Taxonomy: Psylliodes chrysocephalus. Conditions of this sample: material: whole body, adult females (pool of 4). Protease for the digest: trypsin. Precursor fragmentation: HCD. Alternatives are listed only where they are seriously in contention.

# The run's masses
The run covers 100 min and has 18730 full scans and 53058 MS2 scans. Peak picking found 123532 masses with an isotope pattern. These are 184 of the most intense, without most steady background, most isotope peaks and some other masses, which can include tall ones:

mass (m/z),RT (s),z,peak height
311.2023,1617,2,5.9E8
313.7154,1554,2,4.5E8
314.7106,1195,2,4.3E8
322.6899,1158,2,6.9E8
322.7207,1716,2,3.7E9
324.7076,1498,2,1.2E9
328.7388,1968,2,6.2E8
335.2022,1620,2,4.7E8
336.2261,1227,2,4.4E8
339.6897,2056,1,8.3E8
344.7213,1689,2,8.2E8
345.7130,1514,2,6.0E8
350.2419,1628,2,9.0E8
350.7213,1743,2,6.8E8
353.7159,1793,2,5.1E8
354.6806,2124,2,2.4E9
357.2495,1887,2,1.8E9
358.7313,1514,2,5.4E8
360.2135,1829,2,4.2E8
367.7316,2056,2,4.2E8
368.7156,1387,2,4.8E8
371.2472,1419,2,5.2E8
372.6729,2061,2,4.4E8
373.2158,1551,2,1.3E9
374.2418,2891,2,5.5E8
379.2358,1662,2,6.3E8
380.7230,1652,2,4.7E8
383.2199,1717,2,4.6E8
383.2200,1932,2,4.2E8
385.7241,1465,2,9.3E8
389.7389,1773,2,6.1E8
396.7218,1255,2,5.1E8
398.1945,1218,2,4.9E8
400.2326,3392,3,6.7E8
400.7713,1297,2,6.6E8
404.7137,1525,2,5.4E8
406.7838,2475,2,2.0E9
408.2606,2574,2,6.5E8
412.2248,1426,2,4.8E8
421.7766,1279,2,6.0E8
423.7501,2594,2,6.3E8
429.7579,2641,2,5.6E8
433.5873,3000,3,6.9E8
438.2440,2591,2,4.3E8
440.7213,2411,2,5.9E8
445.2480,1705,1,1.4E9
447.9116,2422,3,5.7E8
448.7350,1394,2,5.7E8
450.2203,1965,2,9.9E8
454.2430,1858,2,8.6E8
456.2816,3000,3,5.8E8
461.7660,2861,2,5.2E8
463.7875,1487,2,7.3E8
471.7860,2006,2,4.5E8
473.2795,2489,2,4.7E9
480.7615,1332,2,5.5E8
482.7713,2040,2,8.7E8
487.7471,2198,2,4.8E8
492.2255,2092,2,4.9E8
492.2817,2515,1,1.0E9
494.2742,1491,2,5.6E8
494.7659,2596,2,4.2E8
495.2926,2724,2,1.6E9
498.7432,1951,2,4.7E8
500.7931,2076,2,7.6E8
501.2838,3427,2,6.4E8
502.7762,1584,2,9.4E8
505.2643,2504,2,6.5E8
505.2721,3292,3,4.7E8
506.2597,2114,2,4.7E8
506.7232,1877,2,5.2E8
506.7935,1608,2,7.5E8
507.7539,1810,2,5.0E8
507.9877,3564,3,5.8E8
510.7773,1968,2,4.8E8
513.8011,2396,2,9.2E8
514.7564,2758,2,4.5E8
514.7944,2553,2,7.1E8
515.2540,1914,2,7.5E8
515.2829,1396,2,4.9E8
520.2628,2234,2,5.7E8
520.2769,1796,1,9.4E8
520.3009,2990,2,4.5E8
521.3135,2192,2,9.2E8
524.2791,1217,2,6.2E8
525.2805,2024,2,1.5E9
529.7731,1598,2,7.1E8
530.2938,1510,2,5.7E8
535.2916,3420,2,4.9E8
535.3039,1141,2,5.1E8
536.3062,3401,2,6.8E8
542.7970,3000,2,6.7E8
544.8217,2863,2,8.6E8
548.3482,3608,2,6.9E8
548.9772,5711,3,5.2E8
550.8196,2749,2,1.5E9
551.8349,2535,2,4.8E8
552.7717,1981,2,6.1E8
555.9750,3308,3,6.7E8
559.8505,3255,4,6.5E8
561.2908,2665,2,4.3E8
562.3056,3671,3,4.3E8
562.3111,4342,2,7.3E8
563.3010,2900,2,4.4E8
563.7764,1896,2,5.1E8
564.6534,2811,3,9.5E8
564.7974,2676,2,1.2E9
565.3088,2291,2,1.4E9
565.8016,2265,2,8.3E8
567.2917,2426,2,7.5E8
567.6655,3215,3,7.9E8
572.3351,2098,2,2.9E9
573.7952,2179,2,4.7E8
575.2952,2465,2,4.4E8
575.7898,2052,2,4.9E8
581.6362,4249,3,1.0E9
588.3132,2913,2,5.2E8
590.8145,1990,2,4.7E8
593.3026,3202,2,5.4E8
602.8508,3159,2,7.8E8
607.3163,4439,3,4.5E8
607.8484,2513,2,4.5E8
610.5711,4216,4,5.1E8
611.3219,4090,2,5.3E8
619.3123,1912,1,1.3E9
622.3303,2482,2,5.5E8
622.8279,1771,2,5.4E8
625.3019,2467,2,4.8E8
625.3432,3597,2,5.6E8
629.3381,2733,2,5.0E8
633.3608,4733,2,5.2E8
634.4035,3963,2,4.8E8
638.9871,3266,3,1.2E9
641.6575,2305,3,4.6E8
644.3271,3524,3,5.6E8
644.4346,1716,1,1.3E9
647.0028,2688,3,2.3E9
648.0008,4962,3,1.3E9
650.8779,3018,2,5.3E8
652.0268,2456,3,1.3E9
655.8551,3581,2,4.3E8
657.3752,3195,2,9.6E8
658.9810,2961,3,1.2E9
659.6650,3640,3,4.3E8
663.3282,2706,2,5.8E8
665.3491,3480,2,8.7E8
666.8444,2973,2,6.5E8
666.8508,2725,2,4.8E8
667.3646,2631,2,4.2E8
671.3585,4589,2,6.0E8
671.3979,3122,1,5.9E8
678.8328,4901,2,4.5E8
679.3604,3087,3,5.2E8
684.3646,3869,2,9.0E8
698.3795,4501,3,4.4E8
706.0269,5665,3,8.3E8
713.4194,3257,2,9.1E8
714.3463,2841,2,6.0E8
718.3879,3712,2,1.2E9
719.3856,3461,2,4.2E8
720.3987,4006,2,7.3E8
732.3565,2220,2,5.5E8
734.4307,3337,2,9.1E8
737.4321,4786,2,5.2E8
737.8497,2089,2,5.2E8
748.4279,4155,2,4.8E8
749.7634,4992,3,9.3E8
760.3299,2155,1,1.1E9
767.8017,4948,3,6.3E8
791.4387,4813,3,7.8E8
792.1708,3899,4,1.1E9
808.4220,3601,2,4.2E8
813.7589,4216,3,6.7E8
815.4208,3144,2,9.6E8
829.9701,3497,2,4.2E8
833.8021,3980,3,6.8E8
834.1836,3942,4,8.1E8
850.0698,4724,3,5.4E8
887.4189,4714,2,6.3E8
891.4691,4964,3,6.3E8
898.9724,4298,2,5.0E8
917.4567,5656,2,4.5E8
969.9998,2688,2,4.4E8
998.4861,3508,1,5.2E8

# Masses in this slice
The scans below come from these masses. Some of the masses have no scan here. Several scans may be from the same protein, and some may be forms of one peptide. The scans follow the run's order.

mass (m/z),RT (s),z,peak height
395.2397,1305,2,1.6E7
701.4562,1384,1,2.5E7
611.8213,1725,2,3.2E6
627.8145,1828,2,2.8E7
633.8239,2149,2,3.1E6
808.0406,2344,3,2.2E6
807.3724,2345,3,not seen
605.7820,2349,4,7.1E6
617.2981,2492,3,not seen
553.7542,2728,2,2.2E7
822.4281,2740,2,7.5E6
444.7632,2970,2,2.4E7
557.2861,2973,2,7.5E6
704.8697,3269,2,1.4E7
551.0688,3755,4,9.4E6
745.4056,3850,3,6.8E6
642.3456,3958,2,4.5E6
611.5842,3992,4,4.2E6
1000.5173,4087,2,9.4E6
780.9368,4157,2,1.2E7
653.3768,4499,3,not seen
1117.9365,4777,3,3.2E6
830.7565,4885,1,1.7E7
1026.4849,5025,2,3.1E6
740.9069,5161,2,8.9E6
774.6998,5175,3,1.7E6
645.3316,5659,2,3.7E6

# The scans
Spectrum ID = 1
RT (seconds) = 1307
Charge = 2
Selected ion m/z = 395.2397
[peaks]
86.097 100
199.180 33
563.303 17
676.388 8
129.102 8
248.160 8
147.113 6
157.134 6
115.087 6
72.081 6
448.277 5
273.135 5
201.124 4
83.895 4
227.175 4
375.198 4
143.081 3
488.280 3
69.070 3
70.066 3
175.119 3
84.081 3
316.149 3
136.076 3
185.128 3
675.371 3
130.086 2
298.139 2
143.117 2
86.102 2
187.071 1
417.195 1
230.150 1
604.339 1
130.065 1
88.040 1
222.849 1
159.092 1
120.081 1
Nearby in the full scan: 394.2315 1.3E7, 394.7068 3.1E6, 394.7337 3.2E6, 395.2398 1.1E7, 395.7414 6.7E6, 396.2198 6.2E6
Peak annotations: 147.11: y1 | 248.16: y2 | 448.28: y4 | 563.30: y5 | 676.39: y6 | 227.18: b2 | 129.10: y1-H2O | 130.09: y1-NH3 | 230.15: y2-H2O | 199.18: a2 | 201.12: TV internal | 298.14: DTV-H2O internal | 316.15: DTV internal | 417.20: DTVT internal | 72.08: immonium V | 84.08: immonium K-NH3 | 86.10: immonium L/I | 88.04: immonium D
Top hit: LLDTVTK
Reliability: 80%
Next best: something else (20%)
From: HECT-type E3 ubiquitin transferase (PSYICH_LOCUS13770, A0A9P0D6V6), if the peptide is right

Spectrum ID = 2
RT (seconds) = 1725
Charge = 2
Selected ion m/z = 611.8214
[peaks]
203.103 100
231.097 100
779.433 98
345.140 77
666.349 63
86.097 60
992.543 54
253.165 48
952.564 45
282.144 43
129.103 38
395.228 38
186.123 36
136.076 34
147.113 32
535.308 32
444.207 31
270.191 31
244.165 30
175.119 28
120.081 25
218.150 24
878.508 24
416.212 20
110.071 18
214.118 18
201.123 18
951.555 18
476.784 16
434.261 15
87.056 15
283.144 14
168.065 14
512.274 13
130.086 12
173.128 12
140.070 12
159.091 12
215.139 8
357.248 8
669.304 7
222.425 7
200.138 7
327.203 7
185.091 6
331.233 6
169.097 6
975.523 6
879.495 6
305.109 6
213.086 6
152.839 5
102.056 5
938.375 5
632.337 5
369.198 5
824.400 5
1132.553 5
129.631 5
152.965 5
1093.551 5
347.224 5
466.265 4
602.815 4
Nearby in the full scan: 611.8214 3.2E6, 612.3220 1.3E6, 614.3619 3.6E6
Peak annotations: 147.11: y1 | 347.22: y3 | 434.26: y4 | 535.31: y5 | 666.35: y6 | 779.43: y7 | 878.51: y8 | 992.54: y9 | 231.10: b2 | 345.14: b3 | 444.21: b4 | 129.10: y1-H2O | 130.09: y1-NH3 | 975.52: y9-NH3 | 213.09: b2-H2O | 203.10: a2 | 416.21: a4 | 602.82: parent-H2O 2+ | 173.13: SI-CO internal | 186.12: NV-CO internal | 201.12: SI internal | 214.12: NV internal | 327.20: NVI internal | 86.10: immonium L/I | 87.06: immonium N | 102.06: immonium E
Top hit: TENVIMTSSIK
Reliability: 99%
From: CN hydrolase domain-containing protein (PSYICH_LOCUS14671, A0A9P0D7Q9)

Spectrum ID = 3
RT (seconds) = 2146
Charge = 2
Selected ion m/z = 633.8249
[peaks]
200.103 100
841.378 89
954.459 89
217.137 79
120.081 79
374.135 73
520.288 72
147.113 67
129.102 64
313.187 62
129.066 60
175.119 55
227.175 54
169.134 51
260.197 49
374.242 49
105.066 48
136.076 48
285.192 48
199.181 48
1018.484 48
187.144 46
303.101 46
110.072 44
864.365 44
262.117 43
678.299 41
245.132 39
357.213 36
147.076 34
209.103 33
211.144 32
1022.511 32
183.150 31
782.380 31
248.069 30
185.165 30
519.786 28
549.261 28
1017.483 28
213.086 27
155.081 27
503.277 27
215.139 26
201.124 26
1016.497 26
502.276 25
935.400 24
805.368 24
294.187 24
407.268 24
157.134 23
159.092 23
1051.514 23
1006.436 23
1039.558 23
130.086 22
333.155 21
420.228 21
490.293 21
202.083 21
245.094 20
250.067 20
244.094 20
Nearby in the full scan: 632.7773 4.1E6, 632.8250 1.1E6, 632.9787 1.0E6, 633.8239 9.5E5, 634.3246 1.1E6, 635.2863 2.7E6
Peak annotations: 147.11: y1 | 260.20: y2 | 374.24: y3 | 1022.51: y8 | 245.13: b2 | 129.10: y1-H2O | 130.09: y1-NH3 | 357.21: y3-NH3 | 217.14: a2 | 136.08: immonium Y
Top hit: IMEQYEVNLK
Reliability: 90%
From: Transforming acidic coiled-coil-containing protein C-terminal domain-containing protein (PSYICH_LOCUS4466, A0A9P0GB35)

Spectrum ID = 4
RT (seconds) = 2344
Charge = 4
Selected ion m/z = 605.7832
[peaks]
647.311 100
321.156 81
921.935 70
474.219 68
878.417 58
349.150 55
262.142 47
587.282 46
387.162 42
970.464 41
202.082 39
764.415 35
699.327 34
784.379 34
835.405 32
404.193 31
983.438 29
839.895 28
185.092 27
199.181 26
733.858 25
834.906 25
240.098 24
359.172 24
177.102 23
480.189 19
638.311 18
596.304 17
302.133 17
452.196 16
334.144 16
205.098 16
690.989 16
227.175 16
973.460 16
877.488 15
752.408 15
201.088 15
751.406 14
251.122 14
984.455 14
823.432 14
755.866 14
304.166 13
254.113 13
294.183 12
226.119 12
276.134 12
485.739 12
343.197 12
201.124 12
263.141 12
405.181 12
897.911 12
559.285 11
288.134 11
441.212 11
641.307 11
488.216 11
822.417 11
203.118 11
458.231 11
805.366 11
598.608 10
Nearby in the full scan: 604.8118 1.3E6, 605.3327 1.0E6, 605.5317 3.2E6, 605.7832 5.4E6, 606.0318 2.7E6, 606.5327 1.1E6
Peak annotations: 262.14: y2 | 474.22: y4 | 973.46: y8 | 699.33: y12 2+ | 755.87: y13 2+ | 784.38: y14 2+ | 834.91: y15 2+ | 878.42: y16 2+ | 921.94: y17 2+ | 970.46: y18 2+ | 647.31: y18 3+ | 690.99: y19 3+ | 202.08: b3 | 349.15: b4 | 480.19: b5 | 321.16: a4 | 452.20: a5 | 177.10: GF-CO internal | 185.09: PS internal | 205.10: GF internal | 359.17: GIGM internal | 835.41: y15 2+ isotope
Top hit: SGGFMPSSTGIGMHVEVRDPDDK at M+1
Reliability: 99%
From: GOLD domain-containing protein (PSYICH_LOCUS6329, A0A9P0CWM2)

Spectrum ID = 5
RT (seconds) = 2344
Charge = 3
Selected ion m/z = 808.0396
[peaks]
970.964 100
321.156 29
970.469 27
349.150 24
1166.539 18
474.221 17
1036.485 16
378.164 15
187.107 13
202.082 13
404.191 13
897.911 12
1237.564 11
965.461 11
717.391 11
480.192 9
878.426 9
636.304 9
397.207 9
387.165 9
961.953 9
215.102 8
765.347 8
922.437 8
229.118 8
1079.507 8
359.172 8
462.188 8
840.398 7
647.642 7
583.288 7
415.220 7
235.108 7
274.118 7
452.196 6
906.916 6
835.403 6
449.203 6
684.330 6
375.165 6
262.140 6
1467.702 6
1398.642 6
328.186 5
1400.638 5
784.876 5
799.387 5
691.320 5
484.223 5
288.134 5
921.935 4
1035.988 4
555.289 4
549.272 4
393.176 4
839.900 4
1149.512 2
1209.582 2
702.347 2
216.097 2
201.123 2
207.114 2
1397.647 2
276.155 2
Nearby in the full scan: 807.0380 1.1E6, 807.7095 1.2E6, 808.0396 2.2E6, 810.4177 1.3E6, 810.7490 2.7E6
Peak annotations: 262.14: y2 | 474.22: y4 | 1209.58: y10 | 1397.65: y12 | 878.43: y16 2+ | 921.94: y17 2+ | 970.47: y18 2+ | 1035.99: y19 2+ | 1166.54: y22 2+ | 202.08: b3 | 349.15: b4 | 480.19: b5 | 1079.51: b21 2+ | 961.95: y18-NH3 2+ | 462.19: b5-H2O | 906.92: b18-H2O 2+ | 321.16: a4 | 452.20: a5 | 328.19: VEV internal | 359.17: GIGM internal | 922.44: y17 2+ isotope | 970.96: y18 2+ isotope | 1036.49: y19 2+ isotope | 1398.64: y12 isotope
Top hit: SGGFMPSSTGIGMHVEVRDPDDK at M+3
Reliability: 90%
From: GOLD domain-containing protein (PSYICH_LOCUS6329, A0A9P0CWM2)

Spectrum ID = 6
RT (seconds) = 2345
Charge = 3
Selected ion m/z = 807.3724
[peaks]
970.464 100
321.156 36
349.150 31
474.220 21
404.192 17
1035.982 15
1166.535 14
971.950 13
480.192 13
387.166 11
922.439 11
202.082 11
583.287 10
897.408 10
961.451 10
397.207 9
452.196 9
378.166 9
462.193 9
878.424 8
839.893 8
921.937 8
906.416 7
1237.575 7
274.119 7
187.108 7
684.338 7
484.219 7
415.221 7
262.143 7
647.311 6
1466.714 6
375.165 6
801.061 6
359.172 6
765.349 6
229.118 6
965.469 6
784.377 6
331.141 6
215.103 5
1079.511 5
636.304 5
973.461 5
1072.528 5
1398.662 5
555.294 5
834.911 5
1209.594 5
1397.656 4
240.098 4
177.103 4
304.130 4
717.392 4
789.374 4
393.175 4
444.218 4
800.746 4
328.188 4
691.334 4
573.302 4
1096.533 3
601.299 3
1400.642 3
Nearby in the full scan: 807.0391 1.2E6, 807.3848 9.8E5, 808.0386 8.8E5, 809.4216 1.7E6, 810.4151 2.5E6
Peak annotations: 262.14: y2 | 474.22: y4 | 973.46: y8 | 1072.53: y9 | 1209.59: y10 | 1397.66: y12 | 784.38: y14 2+ | 834.91: y15 2+ | 878.42: y16 2+ | 921.94: y17 2+ | 970.46: y18 2+ | 1035.98: y19 2+ | 1166.54: y22 2+ | 202.08: b3 | 349.15: b4 | 480.19: b5 | 961.45: y18-H2O 2+ | 331.14: b4-H2O | 321.16: a4 | 452.20: a5 | 229.12: VE internal | 328.19: VEV internal | 359.17: GIGM internal | 484.22: RDPD internal | 922.44: y17 2+ isotope | 1398.66: y12 isotope
Top hit: SGGFMPSSTGIGMHVEVRDPDDK at M+1
Reliability: 99%
From: GOLD domain-containing protein (PSYICH_LOCUS6329, A0A9P0CWM2)

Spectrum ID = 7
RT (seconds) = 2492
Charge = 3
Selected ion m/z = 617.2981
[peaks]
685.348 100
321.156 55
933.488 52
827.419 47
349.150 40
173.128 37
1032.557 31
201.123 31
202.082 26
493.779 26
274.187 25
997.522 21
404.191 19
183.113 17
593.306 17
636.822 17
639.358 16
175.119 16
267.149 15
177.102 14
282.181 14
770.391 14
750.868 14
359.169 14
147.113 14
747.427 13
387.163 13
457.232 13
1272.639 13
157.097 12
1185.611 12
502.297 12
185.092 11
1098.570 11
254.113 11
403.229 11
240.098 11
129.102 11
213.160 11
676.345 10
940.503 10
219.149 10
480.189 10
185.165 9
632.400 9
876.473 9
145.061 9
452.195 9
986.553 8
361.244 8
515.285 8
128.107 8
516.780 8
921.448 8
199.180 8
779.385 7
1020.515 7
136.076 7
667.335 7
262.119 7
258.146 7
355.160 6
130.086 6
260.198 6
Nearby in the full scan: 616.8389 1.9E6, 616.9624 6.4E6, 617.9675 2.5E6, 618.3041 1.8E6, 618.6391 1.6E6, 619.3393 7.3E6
Peak annotations: 175.12: y1 | 274.19: y2 | 403.23: y3 | 502.30: y4 | 639.36: y5 | 770.39: y6 | 827.42: y7 | 940.50: y8 | 997.52: y9 | 1098.57: y10 | 1185.61: y11 | 593.31: y11 2+ | 1272.64: y12 | 636.82: y12 2+ | 685.35: y13 2+ | 750.87: y14 2+ | 145.06: b2 | 202.08: b3 | 349.15: b4 | 480.19: b5 | 676.35: y13-H2O 2+ | 321.16: a4 | 452.20: a5 | 157.10: PS-CO internal | 185.09: PS internal | 262.12: GGF internal
Top hit: SGGFMPSSTGIGMHVEVR at M+1
Reliability: 99%
From: GOLD domain-containing protein (PSYICH_LOCUS6329, A0A9P0CWM2)

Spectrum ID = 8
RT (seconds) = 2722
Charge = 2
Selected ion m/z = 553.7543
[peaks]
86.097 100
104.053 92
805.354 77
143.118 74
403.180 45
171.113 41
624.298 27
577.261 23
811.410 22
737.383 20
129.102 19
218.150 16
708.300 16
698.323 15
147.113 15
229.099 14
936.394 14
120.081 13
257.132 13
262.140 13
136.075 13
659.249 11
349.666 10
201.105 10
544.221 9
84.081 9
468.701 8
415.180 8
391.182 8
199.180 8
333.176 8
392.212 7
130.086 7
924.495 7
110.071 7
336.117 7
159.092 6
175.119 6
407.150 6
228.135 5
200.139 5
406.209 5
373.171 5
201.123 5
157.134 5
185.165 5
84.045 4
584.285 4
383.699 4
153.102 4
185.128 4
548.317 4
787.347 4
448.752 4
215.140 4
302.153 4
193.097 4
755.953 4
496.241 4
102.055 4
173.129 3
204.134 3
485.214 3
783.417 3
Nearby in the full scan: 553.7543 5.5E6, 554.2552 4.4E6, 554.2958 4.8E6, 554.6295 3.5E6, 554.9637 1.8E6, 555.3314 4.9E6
Peak annotations: 147.11: y1 | 262.14: y2 | 391.18: y3 | 577.26: y4 | 708.30: y5 | 805.35: y6 | 403.18: y6 2+ | 936.39: y7 | 468.70: y7 2+ | 171.11: b2 | 302.15: b3 | 129.10: y1-H2O | 130.09: y1-NH3 | 373.17: y3-H2O | 787.35: y6-H2O | 153.10: b2-H2O | 143.12: a2 | 201.11: MP-CO internal | 229.10: MP internal | 415.18: PMW internal | 544.22: PMWE internal | 659.25: PMWED internal | 84.05: immonium E-H2O | 84.08: immonium K-NH3 | 86.10: immonium L/I | 102.06: immonium E | 104.05: immonium M | 159.09: immonium W
Top hit: GIMPMWEDK
Reliability: 99%
From: eIF-4F 25 kDa subunit (PSYICH_LOCUS13411, A0A9P0GLV0)

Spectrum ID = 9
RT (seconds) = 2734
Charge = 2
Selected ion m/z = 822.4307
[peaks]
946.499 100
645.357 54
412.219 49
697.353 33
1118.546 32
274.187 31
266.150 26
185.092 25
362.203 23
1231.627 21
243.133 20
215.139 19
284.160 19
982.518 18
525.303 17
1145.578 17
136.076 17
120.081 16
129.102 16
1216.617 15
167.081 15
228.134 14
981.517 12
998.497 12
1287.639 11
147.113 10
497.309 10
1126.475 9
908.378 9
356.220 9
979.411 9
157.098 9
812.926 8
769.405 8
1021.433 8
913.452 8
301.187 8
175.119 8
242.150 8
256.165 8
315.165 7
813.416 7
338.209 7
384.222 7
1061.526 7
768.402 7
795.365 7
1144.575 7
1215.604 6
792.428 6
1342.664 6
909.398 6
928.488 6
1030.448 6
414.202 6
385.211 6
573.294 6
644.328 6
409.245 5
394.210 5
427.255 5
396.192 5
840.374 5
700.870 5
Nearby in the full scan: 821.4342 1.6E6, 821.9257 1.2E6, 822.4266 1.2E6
Peak annotations: 175.12: y1 | 274.19: y2 | 768.40: y6 | 981.52: y9 | 1144.58: y10 | 1215.60: y11 | 243.13: b2 | 356.22: b3 | 427.26: b4 | 338.21: b3-H2O | 409.25: b4-H2O | 215.14: a2 | 812.93: parent-NH3 2+ | 136.08: immonium Y | 769.41: y6 isotope | 982.52: y9 isotope | 1145.58: y10 isotope | 1216.62: y11 isotope
Top hit: EILAAYGGVHLEDVR at M+2
Reliability: 90%
From: Chitin-binding type-2 domain-containing protein (PSYICH_LOCUS4312, A0A9P0CRA4)

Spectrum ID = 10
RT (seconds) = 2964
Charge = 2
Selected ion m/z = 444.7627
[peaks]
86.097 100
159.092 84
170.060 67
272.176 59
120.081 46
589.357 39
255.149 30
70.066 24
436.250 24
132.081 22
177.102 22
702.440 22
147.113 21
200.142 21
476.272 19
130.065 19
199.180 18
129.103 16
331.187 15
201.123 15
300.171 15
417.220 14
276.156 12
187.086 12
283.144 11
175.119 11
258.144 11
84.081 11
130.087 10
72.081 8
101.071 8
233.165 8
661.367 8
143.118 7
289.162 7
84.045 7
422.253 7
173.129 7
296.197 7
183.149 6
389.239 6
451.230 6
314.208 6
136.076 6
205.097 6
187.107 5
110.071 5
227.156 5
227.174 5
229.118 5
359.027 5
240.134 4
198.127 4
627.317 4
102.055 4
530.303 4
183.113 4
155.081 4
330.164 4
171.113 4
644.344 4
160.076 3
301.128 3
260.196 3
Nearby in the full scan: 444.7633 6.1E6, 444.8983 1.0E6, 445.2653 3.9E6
Peak annotations: 147.11: y1 | 276.16: y2 | 389.24: y3 | 476.27: y4 | 589.36: y5 | 702.44: y6 | 300.17: b2 | 129.10: y1-H2O | 130.09: y1-NH3 | 258.14: y2-H2O | 272.18: a2 | 436.25: parent-NH3 2+ | 173.13: LS-CO internal | 183.11: LS-H2O internal | 199.18: LL-CO internal | 201.12: LS internal | 227.17: LL internal | 296.20: LLS-H2O internal | 314.21: LLS internal | 330.16: SLE internal | 84.05: immonium E-H2O | 84.08: immonium K-NH3 | 86.10: immonium L/I | 102.06: immonium E | 159.09: immonium W
Top hit: WLLSLEK
Reliability: 99%
From: eIF-4F 25 kDa subunit (PSYICH_LOCUS13411, A0A9P0GLV0)

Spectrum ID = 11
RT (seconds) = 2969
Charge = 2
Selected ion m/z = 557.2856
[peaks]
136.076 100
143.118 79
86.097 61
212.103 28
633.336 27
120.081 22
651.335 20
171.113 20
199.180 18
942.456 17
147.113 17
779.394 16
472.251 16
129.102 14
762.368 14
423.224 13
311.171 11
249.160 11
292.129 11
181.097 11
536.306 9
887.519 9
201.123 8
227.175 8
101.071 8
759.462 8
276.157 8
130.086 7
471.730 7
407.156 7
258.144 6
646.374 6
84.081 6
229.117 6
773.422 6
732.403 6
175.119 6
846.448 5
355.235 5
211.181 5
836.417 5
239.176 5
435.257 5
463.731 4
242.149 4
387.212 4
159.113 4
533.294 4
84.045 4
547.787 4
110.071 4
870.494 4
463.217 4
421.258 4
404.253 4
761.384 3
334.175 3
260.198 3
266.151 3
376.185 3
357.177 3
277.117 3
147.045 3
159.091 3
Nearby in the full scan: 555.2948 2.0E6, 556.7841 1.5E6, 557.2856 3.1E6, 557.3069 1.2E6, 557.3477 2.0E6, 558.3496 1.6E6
Peak annotations: 147.11: y1 | 276.16: y2 | 423.22: y3 | 536.31: y4 | 651.34: y5 | 779.39: y6 | 942.46: y7 | 471.73: y7 2+ | 171.11: b2 | 334.18: b3 | 129.10: y1-H2O | 130.09: y1-NH3 | 258.14: y2-H2O | 761.38: y6-H2O | 762.37: y6-NH3 | 463.22: y7-NH3 2+ | 143.12: a2 | 201.12: DL-CO internal | 229.12: DL internal | 277.12: FE internal | 292.13: YQ internal | 357.18: QDL internal | 376.19: DLF internal | 407.16: YQD internal | 84.05: immonium E-H2O | 84.08: immonium K-NH3 | 86.10: immonium L/I | 101.07: immonium Q | 120.08: immonium F | 136.08: immonium Y
Top hit: GLYQDLFEK at M+1
Reliability: 99%
From: Chitin-binding type-2 domain-containing protein (PSYICH_LOCUS4312, A0A9P0CRA4)

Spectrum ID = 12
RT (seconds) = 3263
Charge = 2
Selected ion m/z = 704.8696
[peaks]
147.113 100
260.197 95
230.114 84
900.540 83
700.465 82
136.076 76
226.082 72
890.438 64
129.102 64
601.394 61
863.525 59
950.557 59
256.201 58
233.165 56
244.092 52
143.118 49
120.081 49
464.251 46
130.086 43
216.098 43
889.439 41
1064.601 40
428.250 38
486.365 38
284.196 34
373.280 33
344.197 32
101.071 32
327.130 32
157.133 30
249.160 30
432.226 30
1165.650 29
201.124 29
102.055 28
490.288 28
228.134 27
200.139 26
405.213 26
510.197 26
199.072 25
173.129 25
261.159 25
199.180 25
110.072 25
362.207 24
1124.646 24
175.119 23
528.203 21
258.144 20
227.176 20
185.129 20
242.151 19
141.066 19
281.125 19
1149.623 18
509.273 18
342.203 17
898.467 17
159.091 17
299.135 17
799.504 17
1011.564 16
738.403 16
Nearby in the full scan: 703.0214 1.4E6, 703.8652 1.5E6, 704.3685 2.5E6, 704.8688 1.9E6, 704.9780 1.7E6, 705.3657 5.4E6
Peak annotations: 147.11: y1 | 260.20: y2 | 373.28: y3 | 486.37: y4 | 601.39: y5 | 700.47: y6 | 863.53: y7 | 950.56: y8 | 1064.60: y9 | 1165.65: y10 | 244.09: b2 | 129.10: y1-H2O | 130.09: y1-NH3 | 226.08: b2-H2O | 327.13: b3-H2O | 528.20: b5-H2O | 102.06: a1 | 216.10: a2 | 342.20: DLI internal | 136.08: immonium Y
Top hit: ENTNSYVDLIIK
Reliability: 99%
From: CN hydrolase domain-containing protein (PSYICH_LOCUS14671, A0A9P0D7Q9)

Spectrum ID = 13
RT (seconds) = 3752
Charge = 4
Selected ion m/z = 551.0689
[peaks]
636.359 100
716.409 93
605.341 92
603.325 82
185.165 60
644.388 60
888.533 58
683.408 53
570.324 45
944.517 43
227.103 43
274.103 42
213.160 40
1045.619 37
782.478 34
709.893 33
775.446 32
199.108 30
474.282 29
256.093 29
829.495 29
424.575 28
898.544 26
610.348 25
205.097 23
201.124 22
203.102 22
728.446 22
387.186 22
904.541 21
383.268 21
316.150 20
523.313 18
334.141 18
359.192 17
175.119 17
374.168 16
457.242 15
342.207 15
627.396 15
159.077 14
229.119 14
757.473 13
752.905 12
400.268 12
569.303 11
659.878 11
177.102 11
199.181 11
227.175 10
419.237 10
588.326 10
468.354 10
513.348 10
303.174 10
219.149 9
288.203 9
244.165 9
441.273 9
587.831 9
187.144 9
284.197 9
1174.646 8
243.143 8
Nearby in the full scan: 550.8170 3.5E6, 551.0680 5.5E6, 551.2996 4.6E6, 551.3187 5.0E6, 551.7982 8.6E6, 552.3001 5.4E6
Peak annotations: 244.17: y2 | 400.27: y3 | 513.35: y4 | 627.40: y5 | 728.45: y6 | 898.54: y8 | 1045.62: y9 | 523.31: y9 2+ | 1174.65: y10 | 587.83: y10 2+ | 636.36: y11 2+ | 424.58: y11 3+ | 709.89: y12 2+ | 243.14: b2 | 342.21: b3 | 457.24: b4 | 570.32: b5 | 683.41: b6 | 782.48: b7 | 334.14: EFG internal | 374.17: FPE internal | 441.27: VDIL internal
Top hit: NKVDILVFPEFGLTNIRPK at M+1
Reliability: 99%
From: CN hydrolase domain-containing protein (PSYICH_LOCUS14671, A0A9P0D7Q9)

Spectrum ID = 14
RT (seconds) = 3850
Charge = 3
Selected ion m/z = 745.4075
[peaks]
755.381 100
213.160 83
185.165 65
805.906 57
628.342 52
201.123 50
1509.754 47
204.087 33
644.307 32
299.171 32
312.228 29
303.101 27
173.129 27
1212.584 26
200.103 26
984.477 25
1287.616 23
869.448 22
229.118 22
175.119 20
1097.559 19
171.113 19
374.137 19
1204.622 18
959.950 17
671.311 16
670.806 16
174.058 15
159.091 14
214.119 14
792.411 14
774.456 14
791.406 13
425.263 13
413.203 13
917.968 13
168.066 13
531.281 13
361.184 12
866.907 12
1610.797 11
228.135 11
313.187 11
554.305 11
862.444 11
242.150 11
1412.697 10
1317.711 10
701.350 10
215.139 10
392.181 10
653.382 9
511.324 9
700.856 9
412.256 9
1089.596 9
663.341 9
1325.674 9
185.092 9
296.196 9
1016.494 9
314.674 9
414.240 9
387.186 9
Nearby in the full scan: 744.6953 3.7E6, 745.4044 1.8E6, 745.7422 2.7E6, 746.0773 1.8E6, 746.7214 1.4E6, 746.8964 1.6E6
Peak annotations: 175.12: y1 | 425.26: y3 | 554.31: y4 | 869.45: y7 | 984.48: y8 | 1097.56: y9 | 1212.58: y10 | 1325.67: y11 | 663.34: y11 2+ | 1412.70: y12 | 1509.75: y13 | 755.38: y13 2+ | 1610.80: y14 | 805.91: y14 2+ | 862.44: y15 2+ | 213.16: b2 | 312.23: b3 | 511.32: b5 | 917.97: y16-NH3 2+ | 185.17: a2 | 171.11: VA internal | 173.13: SL-CO internal | 185.09: PS internal | 200.10: AQ internal | 201.12: SL internal | 215.14: IT internal | 242.15: QI internal | 299.17: VAQ internal | 313.19: AQI internal | 412.26: VAQI internal | 413.20: PSLD internal
Top hit: LVVAQITPSLDLDSEVEHIR
Reliability: 99%
From: Protein arginine N-methyltransferase (PSYICH_LOCUS1450, A0A9P0CIK1)
Probable co-eluting peptide: DLYANTVLSGGTTM[+15.9949]YPGIADR (3+), giving 229.12: b2 | 361.18: y3 | 392.18: b3 | 628.34: y6 | 791.41: y7

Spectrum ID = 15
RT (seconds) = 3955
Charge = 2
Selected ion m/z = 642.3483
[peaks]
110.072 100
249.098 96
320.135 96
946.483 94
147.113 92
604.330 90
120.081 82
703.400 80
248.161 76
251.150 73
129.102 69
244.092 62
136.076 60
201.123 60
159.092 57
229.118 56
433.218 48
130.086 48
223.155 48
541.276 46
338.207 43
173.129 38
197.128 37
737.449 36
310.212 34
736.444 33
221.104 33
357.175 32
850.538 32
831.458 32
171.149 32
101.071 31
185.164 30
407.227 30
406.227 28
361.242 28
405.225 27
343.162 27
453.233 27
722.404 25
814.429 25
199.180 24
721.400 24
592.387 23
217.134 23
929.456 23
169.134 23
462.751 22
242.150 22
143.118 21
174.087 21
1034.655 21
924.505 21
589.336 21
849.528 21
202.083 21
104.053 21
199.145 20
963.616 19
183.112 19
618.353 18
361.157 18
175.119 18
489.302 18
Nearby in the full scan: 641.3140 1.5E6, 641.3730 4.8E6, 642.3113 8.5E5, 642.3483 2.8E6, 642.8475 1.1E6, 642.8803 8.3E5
Peak annotations: 147.11: y1 | 248.16: y2 | 361.24: y3 | 489.30: y4 | 604.33: y5 | 703.40: y6 | 831.46: y7 | 946.48: y8 | 338.21: b3 | 453.23: b4 | 129.10: y1-H2O | 130.09: y1-NH3 | 814.43: y7-NH3 | 407.23: y7-H2O 2+ | 929.46: y8-NH3 | 197.13: a2 | 310.21: a3 | 343.16: DQV internal | 357.18: IDQ internal | 101.07: immonium Q
Top hit: [-17.0265]-QLIDQVDQITK
Reliability: 99%
From: GOLD domain-containing protein (PSYICH_LOCUS6329, A0A9P0CWM2)

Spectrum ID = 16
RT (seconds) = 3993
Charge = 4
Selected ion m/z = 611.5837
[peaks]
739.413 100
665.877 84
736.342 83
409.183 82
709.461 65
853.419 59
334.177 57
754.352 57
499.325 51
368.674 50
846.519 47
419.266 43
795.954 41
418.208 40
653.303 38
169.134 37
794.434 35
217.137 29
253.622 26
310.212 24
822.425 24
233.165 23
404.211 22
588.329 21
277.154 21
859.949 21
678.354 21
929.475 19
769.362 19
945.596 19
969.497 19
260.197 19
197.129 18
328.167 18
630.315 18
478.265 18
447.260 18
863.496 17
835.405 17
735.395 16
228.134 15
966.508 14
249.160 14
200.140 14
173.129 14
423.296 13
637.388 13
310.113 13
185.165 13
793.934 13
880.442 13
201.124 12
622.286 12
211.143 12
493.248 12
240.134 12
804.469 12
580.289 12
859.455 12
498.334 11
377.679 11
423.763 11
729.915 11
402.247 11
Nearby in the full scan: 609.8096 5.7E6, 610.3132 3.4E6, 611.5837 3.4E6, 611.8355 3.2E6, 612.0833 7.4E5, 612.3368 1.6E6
Peak annotations: 260.20: y2 | 499.33: y5 | 709.46: y7 | 846.52: y8 | 423.76: y8 2+ | 945.60: y9 | 665.88: y13 2+ | 739.41: y14 2+ | 795.95: y15 2+ | 310.11: b3 | 409.18: b4 | 253.62: b5 2+ | 653.30: b6 | 754.35: b7 | 377.68: b7 2+ | 853.42: b8 | 966.51: b9 | 736.34: b7-H2O | 368.67: b7-H2O 2+ | 835.41: b8-H2O | 418.21: b8-H2O 2+ | 169.13: VP-CO internal | 173.13: TV-CO internal | 197.13: VP internal | 201.12: TV internal | 211.14: PI internal | 240.13: PAA internal
Top hit: HGDVPFTVLFGNDVVHPIPAAIK
Reliability: 99%
From: CN hydrolase domain-containing protein (PSYICH_LOCUS14671, A0A9P0D7Q9)

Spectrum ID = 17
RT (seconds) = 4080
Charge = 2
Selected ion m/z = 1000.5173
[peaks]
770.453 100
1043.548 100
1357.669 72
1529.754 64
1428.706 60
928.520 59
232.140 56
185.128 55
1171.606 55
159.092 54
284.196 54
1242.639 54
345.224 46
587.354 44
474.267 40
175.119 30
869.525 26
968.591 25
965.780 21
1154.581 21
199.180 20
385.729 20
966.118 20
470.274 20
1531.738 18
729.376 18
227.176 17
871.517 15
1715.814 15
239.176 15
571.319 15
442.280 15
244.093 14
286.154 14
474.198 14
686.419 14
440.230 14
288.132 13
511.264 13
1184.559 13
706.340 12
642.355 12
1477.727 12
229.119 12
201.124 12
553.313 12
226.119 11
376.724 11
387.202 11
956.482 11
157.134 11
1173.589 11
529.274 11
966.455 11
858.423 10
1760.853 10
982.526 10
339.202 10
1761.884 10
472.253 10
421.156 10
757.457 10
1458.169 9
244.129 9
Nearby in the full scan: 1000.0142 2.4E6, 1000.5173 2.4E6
Peak annotations: 175.12: y1 | 232.14: y2 | 345.22: y3 | 474.27: y4 | 587.35: y5 | 686.42: y6 | 757.46: y7 | 928.52: y9 | 1043.55: y10 | 1171.61: y11 | 1242.64: y12 | 1357.67: y13 | 1428.71: y14 | 1529.75: y15 | 858.42: y16 2+ | 185.13: b2 | 284.20: b3 | 470.27: b4 | 571.32: b5 | 642.36: b6 | 956.48: b9 | 1154.58: y11-NH3 | 706.34: y14-NH3 2+ | 553.31: b5-H2O | 157.13: a2 | 442.28: a4 | 244.09: QN[+0.9840] internal | 286.15: VW internal | 288.13: WT internal | 387.20: VWT internal | 474.20: WTAD internal | 159.09: immonium W
Top hit: IAVWTADAQN[+0.9840]GNAVLEIGR at M+1
Reliability: 90%
From: eIF-4F 25 kDa subunit (PSYICH_LOCUS13411, A0A9P0GLV0)

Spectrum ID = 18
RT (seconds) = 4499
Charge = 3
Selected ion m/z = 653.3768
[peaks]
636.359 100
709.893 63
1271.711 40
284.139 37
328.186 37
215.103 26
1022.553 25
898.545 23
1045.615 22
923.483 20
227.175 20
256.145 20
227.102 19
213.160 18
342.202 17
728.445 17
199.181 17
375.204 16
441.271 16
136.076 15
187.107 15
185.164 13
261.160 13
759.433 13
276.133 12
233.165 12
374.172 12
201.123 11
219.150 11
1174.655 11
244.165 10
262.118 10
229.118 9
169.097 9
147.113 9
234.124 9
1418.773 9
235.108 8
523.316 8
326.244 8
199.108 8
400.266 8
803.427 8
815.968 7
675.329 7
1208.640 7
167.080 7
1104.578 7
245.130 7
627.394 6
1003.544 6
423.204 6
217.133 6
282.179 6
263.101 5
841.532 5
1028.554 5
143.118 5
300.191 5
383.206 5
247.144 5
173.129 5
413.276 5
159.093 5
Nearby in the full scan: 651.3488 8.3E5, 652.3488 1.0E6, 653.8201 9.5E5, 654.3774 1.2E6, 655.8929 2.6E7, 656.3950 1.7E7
Peak annotations: 147.11: y1 | 244.17: y2 | 400.27: y3 | 627.39: y5 | 728.45: y6 | 841.53: y7 | 898.55: y8 | 1045.62: y9 | 523.32: y9 2+ | 1174.66: y10 | 1271.71: y11 | 636.36: y11 2+ | 1418.77: y12 | 709.89: y12 2+ | 759.43: y13 2+ | 815.97: y14 2+ | 215.10: b2 | 328.19: b3 | 441.27: b4 | 187.11: a2 | 300.19: a3 | 413.28: a4 | 185.16: LV-CO internal | 199.11: PE-CO internal | 199.18: IL-CO internal | 201.12: DI-CO internal | 213.16: LV internal | 217.13: FP-CO internal | 219.15: VF-CO internal | 227.10: PE internal | 227.18: IL internal | 229.12: DI internal | 245.13: FP internal | 247.14: VF internal | 326.24: ILV internal | 342.20: DIL internal | 374.17: FPE internal
Top hit: VDILVFPEFGLTNIRPK
Reliability: 99%
From: CN hydrolase domain-containing protein (PSYICH_LOCUS14671, A0A9P0D7Q9)

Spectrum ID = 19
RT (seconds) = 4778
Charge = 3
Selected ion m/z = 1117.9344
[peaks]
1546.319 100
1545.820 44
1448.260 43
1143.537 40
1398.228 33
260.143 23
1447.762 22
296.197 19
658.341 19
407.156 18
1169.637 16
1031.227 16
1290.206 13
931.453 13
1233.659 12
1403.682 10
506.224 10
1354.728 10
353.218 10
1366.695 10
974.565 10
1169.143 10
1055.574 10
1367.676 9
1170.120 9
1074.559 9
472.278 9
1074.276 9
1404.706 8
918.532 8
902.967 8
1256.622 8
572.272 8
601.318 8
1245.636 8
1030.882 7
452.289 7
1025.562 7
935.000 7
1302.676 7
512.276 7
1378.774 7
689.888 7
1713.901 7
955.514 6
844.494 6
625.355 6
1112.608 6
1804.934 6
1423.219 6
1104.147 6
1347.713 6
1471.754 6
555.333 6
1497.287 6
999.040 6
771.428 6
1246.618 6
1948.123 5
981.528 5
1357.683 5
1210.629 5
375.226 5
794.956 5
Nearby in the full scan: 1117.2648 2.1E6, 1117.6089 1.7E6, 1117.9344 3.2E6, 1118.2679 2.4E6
Peak annotations: no ion series assigned
Top hit: no confident match

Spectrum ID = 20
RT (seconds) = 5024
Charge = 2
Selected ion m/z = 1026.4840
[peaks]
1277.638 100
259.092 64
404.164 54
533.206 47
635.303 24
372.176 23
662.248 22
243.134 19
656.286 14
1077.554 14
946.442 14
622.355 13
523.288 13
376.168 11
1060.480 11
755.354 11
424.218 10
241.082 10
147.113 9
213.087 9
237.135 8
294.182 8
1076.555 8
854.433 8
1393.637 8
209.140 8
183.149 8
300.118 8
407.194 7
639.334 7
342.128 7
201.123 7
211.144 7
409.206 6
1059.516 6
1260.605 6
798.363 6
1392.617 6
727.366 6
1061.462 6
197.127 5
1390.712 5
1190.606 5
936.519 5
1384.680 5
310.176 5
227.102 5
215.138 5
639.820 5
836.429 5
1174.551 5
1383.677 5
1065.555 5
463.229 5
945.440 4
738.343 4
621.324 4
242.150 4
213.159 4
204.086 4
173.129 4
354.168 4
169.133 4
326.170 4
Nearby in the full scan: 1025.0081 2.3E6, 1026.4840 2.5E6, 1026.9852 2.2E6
Peak annotations: 147.11: y1 | 310.18: y2 | 424.22: y3 | 523.29: y4 | 622.36: y5 | 936.52: y8 | 1065.56: y9 | 1277.64: y11 | 1390.71: y12 | 404.16: b3 | 533.21: b4 | 662.25: b5 | 407.19: y3-NH3 | 1260.61: y11-NH3 | 376.17: a3 | 183.15: IP-CO internal | 211.14: IP internal | 213.09: PD internal | 215.14: IE-CO internal | 241.08: EE-H2O internal | 243.13: IE internal | 259.09: EE internal | 326.17: IPD internal | 342.13: PDE internal | 354.17: IEE-H2O internal | 372.18: IEE internal | 656.29: PDETNV internal
Top hit: C[+39.9949]FIEEIPDETNVVVNYK
Reliability: 70%
Next best: something else (30%)
From: GOLD domain-containing protein (PSYICH_LOCUS6329, A0A9P0CWM2), if the peptide is right

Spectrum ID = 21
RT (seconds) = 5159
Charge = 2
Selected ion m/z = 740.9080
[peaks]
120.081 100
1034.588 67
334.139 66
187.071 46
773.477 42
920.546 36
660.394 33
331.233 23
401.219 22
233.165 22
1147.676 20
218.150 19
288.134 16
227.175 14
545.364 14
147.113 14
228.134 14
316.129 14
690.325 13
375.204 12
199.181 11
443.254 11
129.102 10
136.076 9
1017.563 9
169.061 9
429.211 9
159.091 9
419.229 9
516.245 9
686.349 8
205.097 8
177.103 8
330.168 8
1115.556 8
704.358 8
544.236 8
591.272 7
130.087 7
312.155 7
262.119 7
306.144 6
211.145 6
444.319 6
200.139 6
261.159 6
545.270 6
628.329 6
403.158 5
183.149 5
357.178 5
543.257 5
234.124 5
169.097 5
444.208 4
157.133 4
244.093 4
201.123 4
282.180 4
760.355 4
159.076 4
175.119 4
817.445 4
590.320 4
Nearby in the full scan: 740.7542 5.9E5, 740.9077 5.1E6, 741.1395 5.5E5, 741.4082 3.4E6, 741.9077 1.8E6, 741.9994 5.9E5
Peak annotations: 147.11: y1 | 218.15: y2 | 331.23: y3 | 444.32: y4 | 545.36: y5 | 660.39: y6 | 773.48: y7 | 920.55: y8 | 1034.59: y9 | 1147.68: y10 | 187.07: b2 | 334.14: b3 | 129.10: y1-H2O | 130.09: y1-NH3 | 200.14: y2-H2O | 201.12: y2-NH3 | 1017.56: y9-NH3 | 169.06: b2-H2O | 316.13: b3-H2O | 429.21: b4-H2O | 543.26: b5-H2O | 544.24: b5-NH3 | 690.33: b6-H2O | 159.08: a2 | 306.14: a3 | 177.10: GF-CO internal | 199.18: IL-CO internal | 205.10: GF internal | 227.18: IL internal | 228.13: IN internal | 233.17: FI-CO internal | 234.12: NF-CO internal | 261.16: FI internal | 262.12: NF internal | 312.16: IDT-H2O internal | 330.17: IDT internal | 375.20: FIN internal | 120.08: immonium F
Top hit: EGFINFIDTILAK
Reliability: 99%
From: Chitin-binding type-2 domain-containing protein (PSYICH_LOCUS4312, A0A9P0CRA4)

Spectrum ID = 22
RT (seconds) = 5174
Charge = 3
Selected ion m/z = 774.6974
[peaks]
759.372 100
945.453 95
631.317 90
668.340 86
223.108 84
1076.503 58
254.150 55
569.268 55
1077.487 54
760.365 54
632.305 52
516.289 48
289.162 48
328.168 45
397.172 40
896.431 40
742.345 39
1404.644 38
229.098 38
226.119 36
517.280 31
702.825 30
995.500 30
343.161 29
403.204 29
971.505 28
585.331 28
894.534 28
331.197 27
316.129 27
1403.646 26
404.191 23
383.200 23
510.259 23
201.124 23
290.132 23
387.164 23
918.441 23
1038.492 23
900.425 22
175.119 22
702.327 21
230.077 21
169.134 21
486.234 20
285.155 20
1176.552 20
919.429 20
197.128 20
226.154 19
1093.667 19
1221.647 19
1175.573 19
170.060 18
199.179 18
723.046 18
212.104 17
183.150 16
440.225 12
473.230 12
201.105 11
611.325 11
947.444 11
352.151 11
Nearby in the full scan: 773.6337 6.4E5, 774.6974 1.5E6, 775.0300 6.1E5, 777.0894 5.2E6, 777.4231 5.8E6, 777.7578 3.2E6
Peak annotations: 175.12: y1 | 289.16: y3 | 403.20: y4 | 516.29: y5 | 631.32: y6 | 759.37: y7 | 945.45: y8 | 473.23: y8 2+ | 1076.50: y9 | 1175.57: y10 | 1403.65: y12 | 702.33: y12 2+ | 918.44: b8 | 742.35: y7-NH3 | 387.16: b4-H2O | 486.23: b5-H2O | 900.43: b8-H2O | 223.11: a2 | 254.15: PGV internal | 285.16: LNG internal | 328.17: VPM internal | 343.16: DLN internal | 440.23: PGVW internal | 569.27: PGVWE internal | 668.34: PGVWEV internal | 702.83: y12 2+ isotope | 1404.64: y12 isotope
Top hit: SYPGVWEVPMVMWQDLNGGR at M+1
Reliability: 99%
From: Chitin-binding type-2 domain-containing protein (PSYICH_LOCUS4312, A0A9P0CRA4)

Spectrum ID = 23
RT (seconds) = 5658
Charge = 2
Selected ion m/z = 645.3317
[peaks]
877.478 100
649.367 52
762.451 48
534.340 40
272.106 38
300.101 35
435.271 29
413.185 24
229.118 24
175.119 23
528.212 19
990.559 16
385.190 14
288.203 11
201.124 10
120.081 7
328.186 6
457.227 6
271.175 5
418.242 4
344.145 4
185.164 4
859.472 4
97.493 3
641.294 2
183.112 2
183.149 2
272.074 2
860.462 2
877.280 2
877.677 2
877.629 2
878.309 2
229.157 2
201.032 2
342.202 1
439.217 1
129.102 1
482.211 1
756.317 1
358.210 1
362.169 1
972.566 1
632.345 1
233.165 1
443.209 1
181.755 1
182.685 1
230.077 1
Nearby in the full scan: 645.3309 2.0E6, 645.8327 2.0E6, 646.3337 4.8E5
Peak annotations: 175.12: y1 | 288.20: y2 | 435.27: y3 | 534.34: y4 | 649.37: y5 | 762.45: y6 | 877.48: y7 | 990.56: y8 | 201.03: b2 | 300.10: b3 | 413.19: b4 | 528.21: b5 | 641.29: b6 | 756.32: b7 | 271.18: y2-NH3 | 418.24: y3-NH3 | 632.35: y5-NH3 | 859.47: y7-H2O | 272.11: a3 | 385.19: a4 | 201.12: ID-CO internal | 229.12: ID internal | 328.19: VID internal | 342.20: IDL internal | 344.15: DLD internal | 362.17: DVF internal | 457.23: IDLD internal | 120.08: immonium F
Top hit: C[+39.9949]GVIDLDVFLR
Reliability: 75%
Next best: something else (25%)
From: Tumor susceptibility gene 101 protein (PSYICH_LOCUS13894, A0A9P0DA44), if the peptide is right

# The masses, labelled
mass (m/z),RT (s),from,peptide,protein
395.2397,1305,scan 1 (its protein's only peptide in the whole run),LLDTVTK (uncertain),"HECT-type E3 ubiquitin transferase (A0A9P0D6V6), if the peptide is right (rests on one peptide)"
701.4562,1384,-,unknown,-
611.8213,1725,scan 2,TENVIMTSSIK,CN hydrolase domain-containing protein (A0A9P0D7Q9)
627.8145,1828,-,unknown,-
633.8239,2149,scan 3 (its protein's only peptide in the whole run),IMEQYEVNLK,Transforming acidic coiled-coil-containing protein C-terminal domain-containing protein (A0A9P0GB35) (rests on one peptide)
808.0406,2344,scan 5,SGGFMPSSTGIGMHVEVRDPDDK at M+3,GOLD domain-containing protein (A0A9P0CWM2)
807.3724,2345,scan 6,SGGFMPSSTGIGMHVEVRDPDDK at M+1,GOLD domain-containing protein (A0A9P0CWM2)
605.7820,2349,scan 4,SGGFMPSSTGIGMHVEVRDPDDK at M+1,GOLD domain-containing protein (A0A9P0CWM2)
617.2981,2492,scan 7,SGGFMPSSTGIGMHVEVR at M+1,GOLD domain-containing protein (A0A9P0CWM2)
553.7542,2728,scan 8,GIMPMWEDK,eIF-4F 25 kDa subunit (A0A9P0GLV0)
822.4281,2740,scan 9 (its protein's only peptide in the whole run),EILAAYGGVHLEDVR at M+2,Chitin-binding type-2 domain-containing protein (A0A9P0CRA4) (rests on one peptide)
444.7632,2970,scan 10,WLLSLEK,eIF-4F 25 kDa subunit (A0A9P0GLV0)
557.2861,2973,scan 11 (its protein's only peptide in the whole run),GLYQDLFEK at M+1,Chitin-binding type-2 domain-containing protein (A0A9P0CRA4) (rests on one peptide)
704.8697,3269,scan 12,ENTNSYVDLIIK,CN hydrolase domain-containing protein (A0A9P0D7Q9)
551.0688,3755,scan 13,NKVDILVFPEFGLTNIRPK at M+1,CN hydrolase domain-containing protein (A0A9P0D7Q9)
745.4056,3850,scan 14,LVVAQITPSLDLDSEVEHIR,Protein arginine N-methyltransferase (A0A9P0CIK1)
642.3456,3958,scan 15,[-17.0265]-QLIDQVDQITK,GOLD domain-containing protein (A0A9P0CWM2)
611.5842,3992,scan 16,HGDVPFTVLFGNDVVHPIPAAIK,CN hydrolase domain-containing protein (A0A9P0D7Q9)
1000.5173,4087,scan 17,IAVWTADAQN[+0.9840]GNAVLEIGR at M+1,eIF-4F 25 kDa subunit (A0A9P0GLV0)
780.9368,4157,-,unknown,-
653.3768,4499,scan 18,VDILVFPEFGLTNIRPK,CN hydrolase domain-containing protein (A0A9P0D7Q9)
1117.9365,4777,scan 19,unknown,-
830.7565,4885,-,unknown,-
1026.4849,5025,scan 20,C[+39.9949]FIEEIPDETNVVVNYK (uncertain),"GOLD domain-containing protein (A0A9P0CWM2), if the peptide is right"
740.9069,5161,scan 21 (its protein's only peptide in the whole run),EGFINFIDTILAK,Chitin-binding type-2 domain-containing protein (A0A9P0CRA4) (rests on one peptide)
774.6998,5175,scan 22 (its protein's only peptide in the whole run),SYPGVWEVPMVMWQDLNGGR at M+1,Chitin-binding type-2 domain-containing protein (A0A9P0CRA4) (rests on one peptide)
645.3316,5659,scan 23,C[+39.9949]GVIDLDVFLR (uncertain),"Tumor susceptibility gene 101 protein (A0A9P0DA44), if the peptide is right"

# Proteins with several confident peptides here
- Scans 2, 12, 13, 16 and 18: 5 peptides of CN hydrolase domain-containing protein (PSYICH_LOCUS14671, A0A9P0D7Q9). These scans cover residues 45-56, 59-77 and 180-213 of its 514 residues.
- Scans 4, 5, 6, 7 and 15: 3 peptides of GOLD domain-containing protein (PSYICH_LOCUS6329, A0A9P0CWM2). These scans cover residues 58-80 and 153-163 of its 218 residues. Scan 20 may belong here too.
- Scans 8, 10 and 17: 3 peptides of eIF-4F 25 kDa subunit (PSYICH_LOCUS13411, A0A9P0GLV0). These scans cover residues 91-99, 107-113 and 156-174 of its 210 residues.
- Scans 9, 11, 21 and 22: 4 peptides of Chitin-binding type-2 domain-containing protein (PSYICH_LOCUS4312, A0A9P0CRA4). These scans cover residues 1459-1467, 1530-1544, 1604-1623 and 1674-1686 of its 1773 residues.